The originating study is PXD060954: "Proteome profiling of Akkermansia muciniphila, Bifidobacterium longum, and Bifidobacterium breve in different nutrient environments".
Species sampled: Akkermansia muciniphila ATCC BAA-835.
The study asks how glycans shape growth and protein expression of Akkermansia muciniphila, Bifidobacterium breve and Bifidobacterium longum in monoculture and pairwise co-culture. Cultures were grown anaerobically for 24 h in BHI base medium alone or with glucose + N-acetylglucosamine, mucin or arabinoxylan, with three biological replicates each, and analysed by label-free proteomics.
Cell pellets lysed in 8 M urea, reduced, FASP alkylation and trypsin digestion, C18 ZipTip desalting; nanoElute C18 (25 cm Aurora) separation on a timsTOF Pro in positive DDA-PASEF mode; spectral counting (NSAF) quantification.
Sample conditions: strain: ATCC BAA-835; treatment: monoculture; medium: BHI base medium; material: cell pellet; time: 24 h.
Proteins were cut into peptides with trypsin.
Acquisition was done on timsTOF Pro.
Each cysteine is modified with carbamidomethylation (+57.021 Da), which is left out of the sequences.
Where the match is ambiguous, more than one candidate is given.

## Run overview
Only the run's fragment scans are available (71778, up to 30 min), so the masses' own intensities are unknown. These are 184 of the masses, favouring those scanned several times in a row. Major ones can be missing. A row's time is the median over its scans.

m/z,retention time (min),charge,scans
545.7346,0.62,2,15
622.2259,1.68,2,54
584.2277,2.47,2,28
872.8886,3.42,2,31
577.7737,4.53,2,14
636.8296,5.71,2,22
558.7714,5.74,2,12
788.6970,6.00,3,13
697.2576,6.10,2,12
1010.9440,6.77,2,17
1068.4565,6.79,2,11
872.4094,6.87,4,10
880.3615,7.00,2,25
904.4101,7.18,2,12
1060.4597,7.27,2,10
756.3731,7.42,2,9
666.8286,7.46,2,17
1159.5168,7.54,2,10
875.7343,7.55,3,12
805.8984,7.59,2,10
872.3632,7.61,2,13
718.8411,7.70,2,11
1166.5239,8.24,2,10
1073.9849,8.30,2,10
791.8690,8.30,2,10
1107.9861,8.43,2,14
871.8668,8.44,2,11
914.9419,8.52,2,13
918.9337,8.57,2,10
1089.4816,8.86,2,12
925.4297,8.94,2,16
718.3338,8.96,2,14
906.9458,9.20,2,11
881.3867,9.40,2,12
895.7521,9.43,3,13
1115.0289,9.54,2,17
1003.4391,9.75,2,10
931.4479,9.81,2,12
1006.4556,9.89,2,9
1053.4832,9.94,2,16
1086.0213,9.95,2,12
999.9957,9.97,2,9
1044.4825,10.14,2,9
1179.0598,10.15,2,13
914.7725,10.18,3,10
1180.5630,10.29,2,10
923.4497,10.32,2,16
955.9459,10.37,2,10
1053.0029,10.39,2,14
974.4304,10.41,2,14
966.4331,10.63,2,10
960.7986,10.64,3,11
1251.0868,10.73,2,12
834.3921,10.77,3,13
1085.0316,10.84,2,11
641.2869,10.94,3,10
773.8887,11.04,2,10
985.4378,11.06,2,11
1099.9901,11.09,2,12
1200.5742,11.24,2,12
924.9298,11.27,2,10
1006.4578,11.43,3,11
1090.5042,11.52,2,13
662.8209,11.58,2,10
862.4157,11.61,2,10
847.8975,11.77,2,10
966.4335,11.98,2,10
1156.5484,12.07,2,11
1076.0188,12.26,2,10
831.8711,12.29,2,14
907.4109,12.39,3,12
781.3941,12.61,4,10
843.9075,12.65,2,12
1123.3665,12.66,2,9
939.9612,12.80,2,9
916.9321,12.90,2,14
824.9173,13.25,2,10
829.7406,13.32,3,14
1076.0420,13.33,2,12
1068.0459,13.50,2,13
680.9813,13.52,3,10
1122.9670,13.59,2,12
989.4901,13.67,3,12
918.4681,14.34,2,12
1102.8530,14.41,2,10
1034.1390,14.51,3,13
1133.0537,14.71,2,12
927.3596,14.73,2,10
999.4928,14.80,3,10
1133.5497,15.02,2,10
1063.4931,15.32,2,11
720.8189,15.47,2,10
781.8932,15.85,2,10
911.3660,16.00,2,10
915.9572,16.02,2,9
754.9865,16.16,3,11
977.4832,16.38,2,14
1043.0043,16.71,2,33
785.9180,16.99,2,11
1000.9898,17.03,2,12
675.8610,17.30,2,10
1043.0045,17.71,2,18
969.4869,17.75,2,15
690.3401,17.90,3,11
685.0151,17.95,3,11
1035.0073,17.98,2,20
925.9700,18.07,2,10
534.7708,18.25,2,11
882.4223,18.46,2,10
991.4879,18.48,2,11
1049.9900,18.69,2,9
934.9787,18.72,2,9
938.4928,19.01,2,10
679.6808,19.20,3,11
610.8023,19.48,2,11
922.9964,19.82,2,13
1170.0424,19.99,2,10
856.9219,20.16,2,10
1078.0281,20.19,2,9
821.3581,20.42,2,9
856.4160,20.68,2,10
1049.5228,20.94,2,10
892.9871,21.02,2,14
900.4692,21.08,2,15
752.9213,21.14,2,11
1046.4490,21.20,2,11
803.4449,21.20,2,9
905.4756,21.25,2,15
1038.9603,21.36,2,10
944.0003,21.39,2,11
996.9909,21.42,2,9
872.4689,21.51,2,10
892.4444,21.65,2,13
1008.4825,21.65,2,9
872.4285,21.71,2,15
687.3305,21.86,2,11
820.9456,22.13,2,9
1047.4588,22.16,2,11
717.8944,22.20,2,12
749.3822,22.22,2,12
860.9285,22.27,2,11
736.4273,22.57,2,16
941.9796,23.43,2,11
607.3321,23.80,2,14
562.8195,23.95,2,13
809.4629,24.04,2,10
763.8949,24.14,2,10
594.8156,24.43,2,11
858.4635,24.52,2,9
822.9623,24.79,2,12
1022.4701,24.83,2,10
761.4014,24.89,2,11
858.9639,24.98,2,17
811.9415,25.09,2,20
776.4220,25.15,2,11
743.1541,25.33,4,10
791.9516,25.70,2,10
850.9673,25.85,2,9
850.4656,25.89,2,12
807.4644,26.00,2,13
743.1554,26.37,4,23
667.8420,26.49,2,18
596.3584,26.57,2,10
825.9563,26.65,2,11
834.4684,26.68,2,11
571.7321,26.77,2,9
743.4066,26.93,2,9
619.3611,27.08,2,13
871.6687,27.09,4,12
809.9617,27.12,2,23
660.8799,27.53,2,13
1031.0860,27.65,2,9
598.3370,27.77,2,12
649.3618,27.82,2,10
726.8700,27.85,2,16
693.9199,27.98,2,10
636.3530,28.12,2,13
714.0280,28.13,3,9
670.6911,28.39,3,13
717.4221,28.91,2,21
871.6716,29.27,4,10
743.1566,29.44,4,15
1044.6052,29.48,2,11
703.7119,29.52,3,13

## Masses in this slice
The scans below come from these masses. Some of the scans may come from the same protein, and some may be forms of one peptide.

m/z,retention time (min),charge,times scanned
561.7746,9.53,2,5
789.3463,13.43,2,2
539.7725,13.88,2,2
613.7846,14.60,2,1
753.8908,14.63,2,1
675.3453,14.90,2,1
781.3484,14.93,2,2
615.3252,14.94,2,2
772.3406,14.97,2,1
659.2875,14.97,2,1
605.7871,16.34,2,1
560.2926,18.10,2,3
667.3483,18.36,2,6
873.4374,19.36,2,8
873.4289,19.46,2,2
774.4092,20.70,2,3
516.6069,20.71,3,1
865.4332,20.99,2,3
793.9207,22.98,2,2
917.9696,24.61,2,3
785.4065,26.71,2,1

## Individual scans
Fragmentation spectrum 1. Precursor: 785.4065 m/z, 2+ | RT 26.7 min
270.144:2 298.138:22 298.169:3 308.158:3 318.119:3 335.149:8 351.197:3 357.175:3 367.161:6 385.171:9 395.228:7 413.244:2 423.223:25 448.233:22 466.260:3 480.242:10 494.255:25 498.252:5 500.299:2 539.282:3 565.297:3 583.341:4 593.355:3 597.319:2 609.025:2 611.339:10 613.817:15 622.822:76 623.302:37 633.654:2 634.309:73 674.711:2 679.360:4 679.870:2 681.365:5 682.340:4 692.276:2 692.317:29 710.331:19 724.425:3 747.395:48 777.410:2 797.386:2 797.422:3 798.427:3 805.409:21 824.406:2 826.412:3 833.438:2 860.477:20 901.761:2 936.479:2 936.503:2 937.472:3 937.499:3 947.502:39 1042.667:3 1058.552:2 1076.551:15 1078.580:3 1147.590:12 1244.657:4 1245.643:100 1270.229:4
Peptide matches:
1. [Gln->pyro-Glu]-QTLPAESLIWICR (confident, 99%)
Annotation:
- 298.138: int. PAE
- 308.158: b3-H2O
- 318.119: y2-NH3
- 335.149: y2
- 385.171: int. PAES
- 395.228: a4
- 423.223: b4
- 448.233: y3
- 494.255: b5
- 498.252: int. PAESL
- 565.297: y9-H2O 2+
- 611.339: int. PAESLI
- 613.817: y10-H2O 2+
- 622.822: y10 2+
- 623.302: b6
- 634.309: y4
- 679.360: y11 2+
- 682.340: a7
- 692.317: b7-H2O
- 710.331: b7
- 747.395: y5
- 805.409: b8-H2O
- 860.477: y6
- 936.503: b9
- 947.502: y7
- 1058.552: y8-H2O
- 1076.551: y8
- 1147.590: y9
- 1244.657: y10

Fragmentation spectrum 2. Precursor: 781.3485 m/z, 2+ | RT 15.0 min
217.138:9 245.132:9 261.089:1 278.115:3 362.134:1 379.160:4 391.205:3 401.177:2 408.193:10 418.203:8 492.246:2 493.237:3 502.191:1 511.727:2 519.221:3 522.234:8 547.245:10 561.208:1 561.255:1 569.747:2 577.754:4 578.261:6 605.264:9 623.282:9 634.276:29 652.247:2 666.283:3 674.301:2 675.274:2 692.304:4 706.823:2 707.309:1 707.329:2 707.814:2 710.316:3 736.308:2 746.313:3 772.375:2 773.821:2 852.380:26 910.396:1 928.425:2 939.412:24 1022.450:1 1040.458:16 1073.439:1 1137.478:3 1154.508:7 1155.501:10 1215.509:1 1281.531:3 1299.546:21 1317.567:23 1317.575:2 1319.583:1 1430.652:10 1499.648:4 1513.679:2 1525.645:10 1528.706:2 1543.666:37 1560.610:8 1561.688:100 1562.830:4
Peptide matches:
1. MLYNTSAFSEQDR (confident, 99%)
Annotation:
- 217.138: a2
- 245.132: b2
- 278.115: int. YN
- 379.160: int. YNT
- 401.177: y3-NH3
- 408.193: b3
- 418.203: y3
- 492.246: int. LYNT
- 511.727: y9-H2O 2+
- 522.234: b4
- 547.245: y4
- 577.754: y10 2+
- 623.282: b5
- 634.276: y5
- 692.304: b6-H2O
- 706.823: y12-H2O 2+
- 707.309: y12-NH3 2+
- 707.329: y12-H2O 2+ isotope
- 710.316: b6
- 852.380: y7
- 928.425: b8
- 939.412: y8
- 1022.450: y9-H2O
- 1040.458: y9
- 1137.478: y10-NH3
- 1154.508: y10
- 1299.546: y11-H2O
- 1317.567: y11
- 1430.652: y12
- 1561.688: precursor

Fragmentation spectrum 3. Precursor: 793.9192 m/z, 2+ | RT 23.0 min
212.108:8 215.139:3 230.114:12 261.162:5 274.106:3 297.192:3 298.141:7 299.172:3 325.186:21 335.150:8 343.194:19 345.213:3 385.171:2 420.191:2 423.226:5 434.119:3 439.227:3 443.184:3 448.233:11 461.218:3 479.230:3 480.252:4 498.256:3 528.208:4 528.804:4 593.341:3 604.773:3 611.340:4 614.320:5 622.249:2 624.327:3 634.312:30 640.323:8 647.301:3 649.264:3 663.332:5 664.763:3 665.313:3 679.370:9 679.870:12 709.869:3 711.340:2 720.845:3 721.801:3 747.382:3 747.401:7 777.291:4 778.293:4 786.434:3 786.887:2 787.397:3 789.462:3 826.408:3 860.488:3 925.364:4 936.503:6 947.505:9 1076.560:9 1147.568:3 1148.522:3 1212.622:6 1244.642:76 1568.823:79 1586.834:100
Relative to scan 1, the neutral mass is about 17.03 Da heavier. Shared peaks include that scan's y3, y4, y5, y6, y7, y8, y10 and y11 2+. Shifted by that mass: scan 1's b6 to 640.323.
Peptide matches:
1. QTLPAESLIWICR (confident, 99%)
Annotation:
- 215.139: int. TL
- 230.114: b2
- 298.141: int. PAE
- 325.186: b3-H2O
- 335.150: y2
- 343.194: b3
- 385.171: int. PAES
- 423.226: b4-NH3
- 448.233: y3
- 498.256: int. PAESL
- 611.340: int. PAESLI
- 614.320: y10-NH3 2+
- 634.312: y4
- 640.323: b6
- 679.370: y11 2+
- 679.870: y11 2+ isotope
- 747.401: y5
- 860.488: y6
- 936.503: b9-NH3
- 947.505: y7
- 1076.560: y8
- 1244.642: y10
- 1586.834: precursor

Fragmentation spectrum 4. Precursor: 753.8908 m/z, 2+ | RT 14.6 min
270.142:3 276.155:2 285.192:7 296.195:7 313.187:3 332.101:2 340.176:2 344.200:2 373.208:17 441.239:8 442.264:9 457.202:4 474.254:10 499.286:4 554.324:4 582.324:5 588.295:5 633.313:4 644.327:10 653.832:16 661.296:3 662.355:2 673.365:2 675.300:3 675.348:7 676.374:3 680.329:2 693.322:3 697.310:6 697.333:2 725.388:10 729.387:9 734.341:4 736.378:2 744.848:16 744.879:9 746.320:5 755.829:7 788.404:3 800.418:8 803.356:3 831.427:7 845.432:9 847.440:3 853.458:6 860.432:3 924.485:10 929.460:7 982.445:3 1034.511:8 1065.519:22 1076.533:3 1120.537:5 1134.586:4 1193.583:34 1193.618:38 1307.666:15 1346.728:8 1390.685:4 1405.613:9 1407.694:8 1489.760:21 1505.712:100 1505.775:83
Peptide matches:
1. VTLQGYGNSLTPEK (confident, 99%)
Annotation:
- 276.155: y2
- 296.195: b3-H2O
- 373.208: y3
- 442.264: b4
- 474.254: y4
- 499.286: b5
- 588.295: y11-H2O 2+
- 653.832: y12 2+
- 662.355: b6
- 744.879: precursor-H2O 2+
- 788.404: y7
- 845.432: y8
- 1065.519: y10
- 1134.586: b11
- 1193.583: y11
- 1390.685: y13-NH3
- 1407.694: y13

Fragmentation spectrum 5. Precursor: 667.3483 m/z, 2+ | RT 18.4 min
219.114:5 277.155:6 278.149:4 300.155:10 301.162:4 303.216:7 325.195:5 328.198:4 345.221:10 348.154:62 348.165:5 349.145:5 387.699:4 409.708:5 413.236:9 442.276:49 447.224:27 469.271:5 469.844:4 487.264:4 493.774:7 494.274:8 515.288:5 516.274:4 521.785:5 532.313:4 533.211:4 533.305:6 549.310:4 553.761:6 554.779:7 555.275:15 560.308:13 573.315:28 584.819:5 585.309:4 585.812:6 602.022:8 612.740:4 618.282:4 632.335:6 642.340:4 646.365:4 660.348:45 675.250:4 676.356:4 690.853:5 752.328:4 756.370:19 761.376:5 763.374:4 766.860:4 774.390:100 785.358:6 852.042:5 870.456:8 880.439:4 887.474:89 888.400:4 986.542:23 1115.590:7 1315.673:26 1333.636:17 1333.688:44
Peptide matches:
1. FAEVLNSMPAVR (confident, 99%)
Annotation:
- 219.114: b2
- 300.155: int. AEV
- 328.198: y3-NH3
- 345.221: y3
- 348.154: b3
- 387.699: y7 2+
- 413.236: int. AEVL
- 442.276: y4
- 447.224: b4
- 493.774: y9 2+
- 494.274: y9 2+ isotope
- 532.313: a5
- 560.308: b5
- 573.315: y5
- 642.340: y6-H2O
- 660.348: y6
- 761.376: b7
- 774.390: y7
- 887.474: y8
- 986.542: y9
- 1115.590: y10
- 1333.688: precursor

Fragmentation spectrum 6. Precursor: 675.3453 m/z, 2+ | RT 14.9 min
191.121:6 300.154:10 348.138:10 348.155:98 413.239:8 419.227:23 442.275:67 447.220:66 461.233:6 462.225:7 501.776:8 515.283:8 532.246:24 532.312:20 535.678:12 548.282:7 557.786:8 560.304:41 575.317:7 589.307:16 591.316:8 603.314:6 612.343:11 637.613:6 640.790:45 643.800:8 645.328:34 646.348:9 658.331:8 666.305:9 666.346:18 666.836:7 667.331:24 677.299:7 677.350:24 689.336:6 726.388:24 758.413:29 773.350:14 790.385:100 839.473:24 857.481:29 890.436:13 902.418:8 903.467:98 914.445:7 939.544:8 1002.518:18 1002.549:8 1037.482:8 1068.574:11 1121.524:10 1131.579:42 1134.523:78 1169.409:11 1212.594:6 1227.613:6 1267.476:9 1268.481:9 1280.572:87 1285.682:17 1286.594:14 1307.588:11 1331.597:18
Against scan 5, this peptide measures about 15.99 Da heavier. Shared peaks include that scan's b3, b4, b5 and y4. Shifted by that mass, divided by the ion's charge: that scan's y5 to 589.307, y7 to 790.385, y8 to 903.467, y9 to 1002.549, y9 2+ to 501.776.
Peptide matches:
1. FAEVLNSM[Oxidation]PAVR (confident, 99%)
Annotation:
- 191.121: a2
- 300.154: int. AEV
- 348.155: b3
- 413.239: int. AEVL
- 419.227: a4
- 442.275: y4
- 447.220: b4
- 501.776: y9 2+
- 532.312: a5
- 557.786: y10-NH3 2+
- 560.304: b5
- 589.307: y5
- 612.343: y6-CH4SO
- 658.331: y6-H2O
- 666.346: precursor-H2O 2+
- 666.836: precursor-NH3 2+
- 726.388: y7-CH4SO
- 773.350: y7-NH3
- 790.385: y7
- 839.473: y8-CH4SO
- 903.467: y8
- 1002.549: y9
- 1131.579: y10

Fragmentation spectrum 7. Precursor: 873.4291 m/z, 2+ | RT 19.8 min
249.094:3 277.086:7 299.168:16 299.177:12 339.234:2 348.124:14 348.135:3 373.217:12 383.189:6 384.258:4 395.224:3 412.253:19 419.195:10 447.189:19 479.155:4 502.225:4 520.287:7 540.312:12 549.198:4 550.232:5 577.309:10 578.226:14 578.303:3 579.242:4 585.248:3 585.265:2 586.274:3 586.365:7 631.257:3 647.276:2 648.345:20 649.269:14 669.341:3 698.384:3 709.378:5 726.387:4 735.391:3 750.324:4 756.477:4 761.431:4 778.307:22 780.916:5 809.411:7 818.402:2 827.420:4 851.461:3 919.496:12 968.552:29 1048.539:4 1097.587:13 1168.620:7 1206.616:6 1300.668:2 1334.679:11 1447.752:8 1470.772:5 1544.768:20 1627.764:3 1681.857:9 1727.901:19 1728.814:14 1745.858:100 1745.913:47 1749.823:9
Peptide matches:
1. M[Oxidation]EAVMAEPDAVNALIR (confident, 99%)
Annotation:
- 249.094: a2
- 277.086: b2
- 348.124: b3
- 383.189: b4-CH4SO
- 384.258: y3-NH3
- 419.195: a4
- 447.189: b4
- 550.232: a5
- 578.226: b5
- 585.265: b6-CH4SO
- 586.365: y5
- 631.257: b6-H2O
- 649.269: b6
- 726.387: y14-H2O 2+
- 735.391: y14 2+
- 756.477: y7
- 778.307: b7
- 968.552: y9
- 1097.587: y10
- 1168.620: y11
- 1745.858: precursor
Likely co-fragmented peptide: ANLIQGTEGTLAGFPTR (2+, m/z 873.46): b3 299.168, y3 373.217, b4 412.253, y4 520.287, b5 540.312, y5 577.309, y6 648.345, b7 698.384, y7 761.431, b8 827.420, y9 919.496, y10 1048.539, y14 1447.752

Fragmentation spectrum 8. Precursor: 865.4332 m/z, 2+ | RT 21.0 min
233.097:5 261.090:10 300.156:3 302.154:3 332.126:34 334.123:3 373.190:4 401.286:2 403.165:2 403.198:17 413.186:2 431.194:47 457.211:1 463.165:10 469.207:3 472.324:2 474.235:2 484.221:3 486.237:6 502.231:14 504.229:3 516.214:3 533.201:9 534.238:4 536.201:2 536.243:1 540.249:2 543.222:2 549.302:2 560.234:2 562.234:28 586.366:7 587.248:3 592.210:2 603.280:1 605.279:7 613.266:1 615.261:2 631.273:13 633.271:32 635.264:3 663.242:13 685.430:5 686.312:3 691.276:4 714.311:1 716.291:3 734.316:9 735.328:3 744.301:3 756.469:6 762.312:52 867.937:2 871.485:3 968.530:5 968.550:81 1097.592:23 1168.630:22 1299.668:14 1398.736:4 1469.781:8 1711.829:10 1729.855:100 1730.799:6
Against scan 7, this peptide measures about 15.99 Da lighter. The peaks in common include scan 7's y5, y7, y9, y10 and y11. Shifted by that mass: that scan's b2 to 261.090, b3 to 332.126, b4 to 431.194, b5 to 562.234, b6 to 633.271.
Peptide matches:
1. MEAVMAEPDAVNALIR (confident, 99%)
Annotation:
- 233.097: a2
- 261.090: b2
- 300.156: int. EAV
- 302.154: int. AVM
- 332.126: b3
- 373.190: int. AVMA
- 401.286: y3
- 403.198: a4
- 413.186: b4-H2O
- 431.194: b4
- 472.324: y4
- 534.238: a5
- 549.302: y10 2+
- 562.234: b5
- 586.366: y5
- 605.279: a6
- 615.261: b6-H2O
- 633.271: b6
- 685.430: y6
- 734.316: a7
- 744.301: b7-H2O
- 756.469: y7
- 762.312: b7
- 968.550: y9
- 1097.592: y10
- 1168.630: y11
- 1299.668: y12
- 1398.736: y13
- 1469.781: y14
- 1729.855: precursor

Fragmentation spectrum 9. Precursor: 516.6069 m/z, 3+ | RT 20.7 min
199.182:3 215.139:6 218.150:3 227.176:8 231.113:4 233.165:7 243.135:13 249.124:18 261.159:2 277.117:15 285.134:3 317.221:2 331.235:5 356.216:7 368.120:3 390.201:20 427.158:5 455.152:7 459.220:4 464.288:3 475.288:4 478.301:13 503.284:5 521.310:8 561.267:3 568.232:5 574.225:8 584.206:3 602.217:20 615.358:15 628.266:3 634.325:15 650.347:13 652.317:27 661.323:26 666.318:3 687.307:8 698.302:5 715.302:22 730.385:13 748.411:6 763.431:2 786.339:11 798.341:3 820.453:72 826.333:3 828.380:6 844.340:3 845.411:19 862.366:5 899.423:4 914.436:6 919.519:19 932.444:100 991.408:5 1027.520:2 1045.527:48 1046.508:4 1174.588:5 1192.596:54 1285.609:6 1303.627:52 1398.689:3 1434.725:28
Peptide matches:
1. ILEFISDDHFLAK (confident, 99%)
Annotation:
- 199.182: a2
- 215.139: int. LE-CO
- 218.150: y2
- 227.176: b2
- 233.165: int. FI-CO
- 243.135: int. LE
- 249.124: int. EF-CO
- 261.159: int. FI
- 277.117: int. EF
- 285.134: int. HF
- 331.235: y3
- 356.216: b3
- 368.120: int. DDH
- 390.201: int. LEF
- 455.152: int. SDDH
- 475.288: a4
- 478.301: y4
- 503.284: b4
- 615.358: y5
- 652.317: y11-H2O 2+
- 661.323: y11 2+
- 730.385: y6
- 828.380: y7-NH3
- 845.411: y7
- 914.436: y8-H2O
- 932.444: y8
- 1027.520: y9-H2O
- 1045.527: y9
- 1174.588: y10-H2O
- 1192.596: y10
- 1303.627: y11-H2O
- 1434.725: y12
Likely co-fragmented peptide: IVGLEGFGIK (2+, m/z 516.81): y4 464.288, y5 521.310, y6 650.347, y7 763.431, y8 820.453, y9 919.519

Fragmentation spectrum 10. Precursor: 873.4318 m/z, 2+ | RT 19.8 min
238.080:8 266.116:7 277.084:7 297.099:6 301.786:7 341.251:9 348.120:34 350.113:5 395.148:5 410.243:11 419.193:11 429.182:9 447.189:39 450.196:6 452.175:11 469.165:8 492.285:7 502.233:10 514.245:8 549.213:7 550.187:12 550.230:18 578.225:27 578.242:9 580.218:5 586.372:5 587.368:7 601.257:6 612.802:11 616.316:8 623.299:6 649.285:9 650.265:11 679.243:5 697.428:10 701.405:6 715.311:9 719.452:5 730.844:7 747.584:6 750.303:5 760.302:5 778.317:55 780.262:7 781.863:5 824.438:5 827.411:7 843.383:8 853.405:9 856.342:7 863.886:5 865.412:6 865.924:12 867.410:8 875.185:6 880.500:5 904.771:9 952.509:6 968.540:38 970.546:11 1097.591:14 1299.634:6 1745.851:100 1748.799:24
Same precursor as scan 7 and at about the same time. Shared peaks include that scan's b2, b3, b4, b5, b7, y5, y9 and y10.
Peptide matches:
1. M[Oxidation]EAVMAEPDAVNALIR (fairly confident, 90%)
Annotation:
- 277.084: b2
- 348.120: b3
- 419.193: a4
- 429.182: b4-H2O
- 447.189: b4
- 550.230: a5
- 578.225: b5
- 586.372: y5
- 760.302: b7-H2O
- 778.317: b7
- 968.540: y9
- 1097.591: y10
- 1745.851: precursor

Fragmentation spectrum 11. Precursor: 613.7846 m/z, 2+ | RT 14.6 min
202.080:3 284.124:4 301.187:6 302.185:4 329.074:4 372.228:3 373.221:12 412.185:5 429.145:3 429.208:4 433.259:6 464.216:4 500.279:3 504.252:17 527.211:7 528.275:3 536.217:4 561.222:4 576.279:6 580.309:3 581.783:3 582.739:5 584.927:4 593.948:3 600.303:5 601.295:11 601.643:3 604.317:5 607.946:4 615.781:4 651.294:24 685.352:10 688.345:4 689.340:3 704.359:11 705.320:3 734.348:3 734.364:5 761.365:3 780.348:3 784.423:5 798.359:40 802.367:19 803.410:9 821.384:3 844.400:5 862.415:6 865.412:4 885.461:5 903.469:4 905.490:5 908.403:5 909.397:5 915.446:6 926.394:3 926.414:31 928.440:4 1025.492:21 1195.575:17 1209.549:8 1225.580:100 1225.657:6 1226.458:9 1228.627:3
Peptide matches:
1. SNVQFM[Oxidation]MPTR (fairly confident, 95%)
2. SNVQFMM[Oxidation]PTR (doubtful, 5%)
Annotation, assuming the first:
- 202.080: b2
- 284.124: b3-NH3
- 373.221: y3
- 412.185: b4-NH3
- 429.208: b4
- 504.252: y4
- 576.279: b5
- 581.783: precursor-CH4SO 2+
- 651.294: y5
- 734.364: y6-CH4SO
- 780.348: y6-H2O
- 798.359: y6
- 908.403: y7-H2O
- 909.397: y7-NH3
- 926.414: y7
- 1025.492: y8

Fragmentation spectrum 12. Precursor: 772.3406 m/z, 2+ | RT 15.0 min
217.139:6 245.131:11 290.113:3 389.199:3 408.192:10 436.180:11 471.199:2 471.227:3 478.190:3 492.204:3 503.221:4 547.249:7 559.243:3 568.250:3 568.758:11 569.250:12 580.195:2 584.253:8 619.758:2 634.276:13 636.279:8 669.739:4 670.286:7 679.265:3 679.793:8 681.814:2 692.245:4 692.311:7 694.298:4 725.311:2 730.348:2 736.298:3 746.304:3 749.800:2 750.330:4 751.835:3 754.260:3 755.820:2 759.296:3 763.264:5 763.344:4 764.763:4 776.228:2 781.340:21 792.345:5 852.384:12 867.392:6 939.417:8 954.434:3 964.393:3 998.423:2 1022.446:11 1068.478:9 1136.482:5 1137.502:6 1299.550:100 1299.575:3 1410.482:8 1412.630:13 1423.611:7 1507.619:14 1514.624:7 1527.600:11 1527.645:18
Relative to scan 2, the neutral mass is about 18.02 Da lighter. Shared peaks include scan 2's b2, b3, y4, y5, y7 and y8. Shifted by that mass, divided by the ion's charge: that scan's b6 to 692.311, y9 to 1022.446, y10 to 1136.482, y10 2+ to 568.758, y11 to 1299.550.
Peptide matches:
1. MLYNT[Dehydrated]SAFSEQDR (fairly confident, 90%)
Annotation:
- 217.139: a2
- 245.131: b2
- 408.192: b3
- 492.204: int. FSEQ
- 503.221: y9-NH3 2+
- 547.249: y4
- 568.758: y10 2+
- 634.276: y5
- 692.311: b6
- 746.304: b7-NH3
- 763.344: b7
- 781.340: y6
- 852.384: y7
- 939.417: y8
- 1022.446: y9
- 1136.482: y10
- 1299.550: y11
- 1412.630: y12

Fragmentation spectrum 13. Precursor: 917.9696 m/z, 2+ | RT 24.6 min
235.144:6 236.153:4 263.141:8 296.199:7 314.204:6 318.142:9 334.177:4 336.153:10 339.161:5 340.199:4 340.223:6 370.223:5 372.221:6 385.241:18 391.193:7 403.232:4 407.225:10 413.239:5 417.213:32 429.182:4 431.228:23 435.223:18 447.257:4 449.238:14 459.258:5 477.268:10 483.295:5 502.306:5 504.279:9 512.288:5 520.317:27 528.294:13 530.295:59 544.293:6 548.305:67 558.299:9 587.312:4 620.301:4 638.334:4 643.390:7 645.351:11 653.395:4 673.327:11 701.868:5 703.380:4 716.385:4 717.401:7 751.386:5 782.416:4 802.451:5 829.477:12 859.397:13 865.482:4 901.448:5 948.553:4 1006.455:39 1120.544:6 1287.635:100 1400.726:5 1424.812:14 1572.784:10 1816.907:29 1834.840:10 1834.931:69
Peptide matches:
1. VYATLPAIFGEDWPQK (confident, 99%)
Annotation:
- 235.144: a2
- 263.141: b2
- 318.142: int. YAT-H2O
- 334.177: b3
- 336.153: int. YAT
- 372.221: y3
- 407.225: a4
- 417.213: b4-H2O
- 435.223: b4
- 449.238: int. YATL
- 530.295: b5-H2O
- 548.305: b5
- 558.299: y4
- 645.351: b6
- 673.327: y5
- 716.385: b7
- 751.386: y13 2+
- 829.477: b8
- 859.397: y7
- 1006.455: y8
- 1287.635: y11
- 1400.726: y12
- 1572.784: y14
- 1834.931: precursor

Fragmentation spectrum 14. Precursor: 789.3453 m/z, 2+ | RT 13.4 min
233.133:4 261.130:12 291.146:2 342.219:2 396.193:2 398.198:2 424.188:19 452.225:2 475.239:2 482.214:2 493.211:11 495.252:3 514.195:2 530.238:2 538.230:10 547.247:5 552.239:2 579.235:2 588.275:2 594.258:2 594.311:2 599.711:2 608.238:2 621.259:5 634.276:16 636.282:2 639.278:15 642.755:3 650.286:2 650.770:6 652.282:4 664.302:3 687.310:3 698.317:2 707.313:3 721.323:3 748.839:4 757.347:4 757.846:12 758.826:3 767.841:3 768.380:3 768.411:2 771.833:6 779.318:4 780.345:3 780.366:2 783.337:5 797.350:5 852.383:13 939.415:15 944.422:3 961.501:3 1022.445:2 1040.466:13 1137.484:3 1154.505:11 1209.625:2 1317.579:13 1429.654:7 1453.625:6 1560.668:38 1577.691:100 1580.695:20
Compared with scan 2, the neutral mass is about 15.99 Da heavier. Recurring here: scan 2's y4, y5, y7, y8, y9, y10 and y11. Moved by the same mass: scan 2's b2 to 261.130, b3 to 424.188, b4 to 538.230, b5 to 639.278, b8 to 944.422.
Peptide matches:
1. M[Oxidation]LYNTSAFSEQDR (confident, 99%)
Annotation:
- 233.133: a2
- 261.130: b2
- 396.193: a3
- 424.188: b3
- 538.230: b4
- 547.247: y4
- 621.259: b5-H2O
- 634.276: y5
- 639.278: b5
- 650.286: y11-H2O 2+
- 650.770: y11-NH3 2+
- 707.313: y12-NH3 2+
- 757.347: precursor-CH4SO 2+
- 780.345: precursor-H2O 2+
- 797.350: b7
- 852.383: y7
- 939.415: y8
- 944.422: b8
- 1022.445: y9-H2O
- 1040.466: y9
- 1137.484: y10-NH3
- 1154.505: y10
- 1317.579: y11
- 1577.691: precursor

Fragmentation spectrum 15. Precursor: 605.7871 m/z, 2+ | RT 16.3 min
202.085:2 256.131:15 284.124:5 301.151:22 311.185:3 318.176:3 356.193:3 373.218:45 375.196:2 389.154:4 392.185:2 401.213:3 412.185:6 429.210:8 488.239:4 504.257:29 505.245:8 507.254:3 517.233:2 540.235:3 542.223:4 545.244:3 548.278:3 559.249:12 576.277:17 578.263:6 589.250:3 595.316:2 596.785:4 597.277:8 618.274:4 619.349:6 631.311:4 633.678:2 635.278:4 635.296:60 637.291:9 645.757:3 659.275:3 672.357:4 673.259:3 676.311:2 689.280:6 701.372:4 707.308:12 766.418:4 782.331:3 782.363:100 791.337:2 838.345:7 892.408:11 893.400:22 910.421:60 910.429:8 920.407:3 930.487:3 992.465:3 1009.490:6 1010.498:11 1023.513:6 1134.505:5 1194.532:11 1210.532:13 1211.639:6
Relative to scan 11, the neutral mass is about 15.99 Da lighter. Recurring here: that scan's b2, b4, b5, y3 and y4. Shifted by that mass: that scan's y5 to 635.296, y6 to 782.363, y7 to 910.429, y8 to 1009.490.
Peptide matches:
1. SNVQFMMPTR (confident, 99%)
Annotation:
- 202.085: b2
- 284.124: b3-NH3
- 301.151: b3
- 356.193: y3-NH3
- 373.218: y3
- 401.213: a4
- 412.185: b4-NH3
- 429.210: b4
- 504.257: y4
- 505.245: y8 2+
- 548.278: a5
- 559.249: b5-NH3
- 576.277: b5
- 596.785: precursor-H2O 2+
- 597.277: precursor-NH3 2+
- 618.274: y5-NH3
- 635.296: y5
- 707.308: b6
- 782.363: y6
- 838.345: b7
- 892.408: y7-H2O
- 893.400: y7-NH3
- 910.429: y7
- 992.465: y8-NH3
- 1009.490: y8

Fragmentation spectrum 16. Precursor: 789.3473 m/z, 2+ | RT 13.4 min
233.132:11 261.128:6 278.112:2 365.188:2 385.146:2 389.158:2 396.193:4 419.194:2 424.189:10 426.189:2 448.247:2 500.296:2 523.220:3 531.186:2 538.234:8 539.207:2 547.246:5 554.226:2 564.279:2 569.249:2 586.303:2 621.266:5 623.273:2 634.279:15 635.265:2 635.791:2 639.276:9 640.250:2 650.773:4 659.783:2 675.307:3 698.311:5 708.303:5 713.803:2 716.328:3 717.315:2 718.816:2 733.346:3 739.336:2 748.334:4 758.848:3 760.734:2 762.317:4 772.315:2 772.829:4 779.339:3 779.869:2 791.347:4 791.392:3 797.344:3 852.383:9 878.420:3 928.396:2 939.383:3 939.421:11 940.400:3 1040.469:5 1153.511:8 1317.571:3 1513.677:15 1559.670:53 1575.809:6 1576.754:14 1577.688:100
The same precursor as scan 14 and at about the same time. Shared peaks include scan 14's b5, b7, y4, y5, y7, y8, y9 and y11.
Peptide matches:
1. M[Oxidation]LYNTSAFSEQDR (confident, 99%)
Annotation:
- 233.132: a2
- 261.128: b2
- 396.193: a3
- 424.189: b3
- 538.234: b4
- 547.246: y4
- 569.249: y10-NH3 2+
- 621.266: b5-H2O
- 634.279: y5
- 639.276: b5
- 650.773: y11-NH3 2+
- 708.303: b6-H2O
- 733.346: b7-CH4SO
- 779.339: b7-H2O
- 797.344: b7
- 852.383: y7
- 939.421: y8
- 1040.469: y9
- 1317.571: y11
- 1577.688: precursor

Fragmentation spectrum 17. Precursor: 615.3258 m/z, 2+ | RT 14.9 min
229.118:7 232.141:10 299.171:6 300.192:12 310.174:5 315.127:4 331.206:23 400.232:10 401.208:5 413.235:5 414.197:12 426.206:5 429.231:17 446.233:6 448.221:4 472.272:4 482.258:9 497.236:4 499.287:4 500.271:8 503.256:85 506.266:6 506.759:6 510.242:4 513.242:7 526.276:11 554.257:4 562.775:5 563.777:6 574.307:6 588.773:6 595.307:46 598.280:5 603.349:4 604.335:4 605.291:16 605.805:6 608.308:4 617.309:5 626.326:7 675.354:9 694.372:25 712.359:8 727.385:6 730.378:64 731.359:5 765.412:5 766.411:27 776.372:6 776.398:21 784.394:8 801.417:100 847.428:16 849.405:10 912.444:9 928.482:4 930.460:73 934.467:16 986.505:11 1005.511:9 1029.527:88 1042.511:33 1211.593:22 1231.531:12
Peptide matches:
1. SIVEANIGDVGR (confident, 99%)
Annotation:
- 229.118: int. VE
- 232.141: y2
- 299.171: int. ANI
- 300.192: b3
- 315.127: int. EAN
- 331.206: y3
- 401.208: y8 2+
- 413.235: int. IVEA
- 414.197: int. VEAN
- 429.231: b4
- 446.233: y4
- 472.272: a5
- 482.258: b5-H2O
- 500.271: b5
- 503.256: y5
- 506.266: y10-H2O 2+
- 506.759: y10-NH3 2+
- 712.359: y7-H2O
- 727.385: b7
- 730.378: y7
- 766.411: b8-H2O
- 784.394: y8-NH3
- 801.417: y8
- 912.444: y9-H2O
- 930.460: y9
- 1029.527: y10

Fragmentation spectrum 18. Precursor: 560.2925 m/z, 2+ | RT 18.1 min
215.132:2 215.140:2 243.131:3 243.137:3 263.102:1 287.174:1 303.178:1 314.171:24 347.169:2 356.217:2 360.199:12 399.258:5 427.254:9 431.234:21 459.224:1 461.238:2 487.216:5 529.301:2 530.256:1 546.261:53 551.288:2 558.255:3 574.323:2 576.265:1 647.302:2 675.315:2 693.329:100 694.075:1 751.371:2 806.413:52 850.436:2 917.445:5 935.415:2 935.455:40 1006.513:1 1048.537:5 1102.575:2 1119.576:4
Peptide matches:
1. ALELFDAGGAR (confident, 99%)
Annotation:
- 215.140: int. LE-CO
- 243.131: int. LE
- 263.102: int. FD
- 303.178: y3
- 314.171: b3
- 347.169: y7 2+
- 356.217: int. LEL
- 360.199: y4
- 399.258: a4
- 427.254: b4
- 431.234: y5
- 459.224: y9-H2O 2+
- 546.261: y6
- 551.288: precursor-H2O 2+
- 574.323: b5
- 675.315: y7-H2O
- 693.329: y7
- 806.413: y8
- 917.445: y9-H2O
- 935.455: y9
- 1048.537: y10
- 1119.576: precursor

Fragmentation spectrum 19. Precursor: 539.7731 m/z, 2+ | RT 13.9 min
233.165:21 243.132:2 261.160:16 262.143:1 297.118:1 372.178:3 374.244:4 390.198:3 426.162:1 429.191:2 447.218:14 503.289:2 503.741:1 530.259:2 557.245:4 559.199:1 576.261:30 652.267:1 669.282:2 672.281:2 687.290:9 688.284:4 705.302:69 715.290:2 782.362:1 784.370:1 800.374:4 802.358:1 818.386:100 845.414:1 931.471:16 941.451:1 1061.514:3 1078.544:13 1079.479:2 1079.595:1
Peptide matches:
1. FLIEEGQDK (confident, 99%)
Annotation:
- 233.165: a2
- 243.132: int. IE
- 261.160: b2
- 262.143: y2
- 372.178: int. IEE
- 374.244: b3
- 390.198: y3
- 447.218: y4
- 503.289: b4
- 576.261: y5
- 687.290: y6-H2O
- 688.284: y6-NH3
- 705.302: y6
- 800.374: b7-NH3
- 818.386: y7
- 931.471: y8
- 1078.544: precursor

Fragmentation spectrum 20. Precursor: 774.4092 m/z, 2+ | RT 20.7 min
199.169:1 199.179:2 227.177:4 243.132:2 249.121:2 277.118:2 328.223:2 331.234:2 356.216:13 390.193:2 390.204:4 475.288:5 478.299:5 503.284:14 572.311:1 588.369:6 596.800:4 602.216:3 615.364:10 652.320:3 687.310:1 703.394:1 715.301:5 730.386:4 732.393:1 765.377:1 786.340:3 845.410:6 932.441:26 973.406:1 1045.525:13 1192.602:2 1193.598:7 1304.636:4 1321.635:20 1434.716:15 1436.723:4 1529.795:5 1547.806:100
Same neutral mass as scan 9, in a different charge state and at about the same time. The peaks in common include that scan's y4, y5, y6, y7, y8, y9, y10 and y12.
Peptide matches:
1. ILEFISDDHFLAK (confident, 99%)
Annotation:
- 199.179: a2
- 227.177: b2
- 243.132: int. LE
- 249.121: int. EF-CO
- 277.118: int. EF
- 328.223: a3
- 331.234: y3
- 356.216: b3
- 475.288: a4
- 478.299: y4
- 503.284: b4
- 596.800: y10 2+
- 615.364: y5
- 652.320: y11-H2O 2+
- 703.394: b6
- 730.386: y6
- 845.410: y7
- 932.441: y8
- 1045.525: y9
- 1192.602: y10
- 1321.635: y11
- 1434.716: y12
- 1547.806: precursor

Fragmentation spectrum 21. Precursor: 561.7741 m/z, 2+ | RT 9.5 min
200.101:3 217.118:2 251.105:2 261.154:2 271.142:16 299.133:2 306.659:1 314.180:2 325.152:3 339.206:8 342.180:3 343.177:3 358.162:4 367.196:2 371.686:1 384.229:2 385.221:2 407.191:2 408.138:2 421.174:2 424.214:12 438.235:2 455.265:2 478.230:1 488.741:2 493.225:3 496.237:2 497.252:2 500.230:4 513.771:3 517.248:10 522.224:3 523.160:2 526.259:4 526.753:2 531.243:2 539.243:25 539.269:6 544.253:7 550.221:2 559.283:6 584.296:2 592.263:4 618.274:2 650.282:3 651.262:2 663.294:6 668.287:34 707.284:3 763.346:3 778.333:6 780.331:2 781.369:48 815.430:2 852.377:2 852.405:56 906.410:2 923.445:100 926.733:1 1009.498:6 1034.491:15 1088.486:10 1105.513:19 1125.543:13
Peptide matches:
1. AQAALEDYNK (confident, 99%)
Annotation:
- 200.101: b2
- 261.154: y2
- 271.142: b3
- 314.180: a4
- 325.152: b4-NH3
- 342.180: b4
- 358.162: int. LED
- 407.191: y3-NH3
- 408.138: int. EDY
- 424.214: y3
- 438.235: b5-NH3
- 455.265: b5
- 517.248: y9-H2O 2+
- 522.224: y4-NH3
- 526.259: y9 2+
- 539.243: y4
- 584.296: b6
- 650.282: y5-H2O
- 651.262: y5-NH3
- 668.287: y5
- 781.369: y6
- 852.405: y7
- 906.410: y8-NH3
- 923.445: y8
- 1034.491: y9-NH3

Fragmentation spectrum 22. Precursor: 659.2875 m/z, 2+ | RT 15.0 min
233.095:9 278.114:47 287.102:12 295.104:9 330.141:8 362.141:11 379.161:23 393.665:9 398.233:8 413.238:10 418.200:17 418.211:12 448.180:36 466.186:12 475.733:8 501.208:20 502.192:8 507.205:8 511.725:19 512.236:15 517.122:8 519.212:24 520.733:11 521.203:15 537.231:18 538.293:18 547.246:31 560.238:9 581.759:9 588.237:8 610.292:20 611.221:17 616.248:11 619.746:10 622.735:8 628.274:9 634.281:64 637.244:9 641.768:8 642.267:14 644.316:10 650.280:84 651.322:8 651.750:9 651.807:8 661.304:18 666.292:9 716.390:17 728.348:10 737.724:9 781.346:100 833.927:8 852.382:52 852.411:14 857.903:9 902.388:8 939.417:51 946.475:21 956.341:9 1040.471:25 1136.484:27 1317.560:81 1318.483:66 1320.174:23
Relative to scan 2, this peptide measures about 244.12 Da lighter. The peaks in common include scan 2's y3, y4, y5, y7, y8 and y9. Shifted by that mass: that scan's b4 to 278.114 (b2 here), b5 to 379.161 (b3 here), b6 to 466.186 (b4 here).
Peptide matches:
1. YNTSAFSEQDR (confident, 99%)
Annotation:
- 278.114: b2
- 362.141: b3-NH3
- 379.161: b3
- 418.200: y3
- 448.180: b4-H2O
- 466.186: b4
- 511.725: y9-H2O 2+
- 519.212: b5-H2O
- 520.733: y9 2+
- 537.231: b5
- 547.246: y4
- 634.281: y5
- 650.280: precursor-H2O 2+
- 666.292: b6-H2O
- 781.346: y6
- 852.382: y7
- 939.417: y8
- 1040.471: y9
- 1136.484: y10-H2O

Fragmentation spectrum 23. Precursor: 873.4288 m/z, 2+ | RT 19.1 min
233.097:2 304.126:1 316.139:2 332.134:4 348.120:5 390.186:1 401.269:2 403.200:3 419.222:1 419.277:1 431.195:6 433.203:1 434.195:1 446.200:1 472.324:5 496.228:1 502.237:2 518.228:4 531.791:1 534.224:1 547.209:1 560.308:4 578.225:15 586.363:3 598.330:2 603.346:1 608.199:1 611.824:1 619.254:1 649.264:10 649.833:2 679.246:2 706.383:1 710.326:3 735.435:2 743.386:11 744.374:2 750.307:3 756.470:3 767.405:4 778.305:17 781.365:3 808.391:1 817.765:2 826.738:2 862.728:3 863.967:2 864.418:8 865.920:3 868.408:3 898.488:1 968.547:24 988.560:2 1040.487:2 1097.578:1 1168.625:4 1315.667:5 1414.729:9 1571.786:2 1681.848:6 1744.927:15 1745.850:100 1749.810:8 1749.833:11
The same precursor as scan 7. A modification may sit on another residue here, which would move the fragments between the two sites. The peaks in common include scan 7's b5, b6, b7, y5, y7, y9, y10 and y11.
Peptide matches:
1. MEAVM[Oxidation]AEPDAVNALIR (confident, 99%)
Annotation:
- 233.097: a2
- 304.126: a3
- 348.120: int. M[Oxidation]AE
- 403.200: a4
- 431.195: b4
- 472.324: y4
- 578.225: b5
- 586.363: y5
- 649.264: b6
- 743.386: y14 2+
- 750.307: a7
- 756.470: y7
- 778.305: b7
- 864.418: precursor-H2O 2+
- 968.547: y9
- 1097.578: y10
- 1168.625: y11
- 1315.667: y12
- 1414.729: y13
- 1745.850: precursor

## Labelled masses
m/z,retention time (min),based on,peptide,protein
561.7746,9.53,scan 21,AQAALEDYNK,GreA/GreB family elongation factor (B2UNZ9)
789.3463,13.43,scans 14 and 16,M[Oxidation]LYNTSAFSEQDR,GreA/GreB family elongation factor (B2UNZ9)
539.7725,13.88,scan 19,FLIEEGQDK,GreA/GreB family elongation factor (B2UNZ9)
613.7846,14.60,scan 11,SNVQFM[Oxidation]MPTR (site uncertain),GreA/GreB family elongation factor (B2UNZ9)
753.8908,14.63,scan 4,VTLQGYGNSLTPEK,GreA/GreB family elongation factor (B2UNZ9)
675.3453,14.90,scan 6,FAEVLNSM[Oxidation]PAVR,GreA/GreB family elongation factor (B2UNZ9)
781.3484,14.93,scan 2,MLYNTSAFSEQDR,GreA/GreB family elongation factor (B2UNZ9)
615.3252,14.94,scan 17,SIVEANIGDVGR,GreA/GreB family elongation factor (B2UNZ9)
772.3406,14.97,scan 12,MLYNT[Dehydrated]SAFSEQDR,GreA/GreB family elongation factor (B2UNZ9)
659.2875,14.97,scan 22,YNTSAFSEQDR,GreA/GreB family elongation factor (B2UNZ9)
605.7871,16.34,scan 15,SNVQFMMPTR,GreA/GreB family elongation factor (B2UNZ9)
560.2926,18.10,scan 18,ALELFDAGGAR,GreA/GreB family elongation factor (B2UNZ9)
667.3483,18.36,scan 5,FAEVLNSMPAVR,GreA/GreB family elongation factor (B2UNZ9)
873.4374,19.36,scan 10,M[Oxidation]EAVMAEPDAVNALIR,GreA/GreB family elongation factor (B2UNZ9)
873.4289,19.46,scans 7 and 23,MEAVM[Oxidation]AEPDAVNALIR,GreA/GreB family elongation factor (B2UNZ9)
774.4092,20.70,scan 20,ILEFISDDHFLAK,GreA/GreB family elongation factor (B2UNZ9)
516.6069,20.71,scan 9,ILEFISDDHFLAK,GreA/GreB family elongation factor (B2UNZ9)
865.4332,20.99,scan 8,MEAVMAEPDAVNALIR,GreA/GreB family elongation factor (B2UNZ9)
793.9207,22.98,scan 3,QTLPAESLIWICR,GreA/GreB family elongation factor (B2UNZ9)
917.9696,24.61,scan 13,VYATLPAIFGEDWPQK,GreA/GreB family elongation factor (B2UNZ9)
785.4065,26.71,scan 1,[Gln->pyro-Glu]-QTLPAESLIWICR,GreA/GreB family elongation factor (B2UNZ9)

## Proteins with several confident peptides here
- Scans 1, 2, 3, 4, 5, 6, 7, 8, 9, 10, 11, 12, 13, 14, 15, 16, 17, 18, 19, 20, 21, 22 and 23: 13 peptides of GreA/GreB family elongation factor (Amuc_0531, B2UNZ9). These scans cover residues 71-83, 105-118, 146-155, 170-179, 195-210, 255-278, 282-308, 316-324, 337-349 and 415-427 of its 615 residues.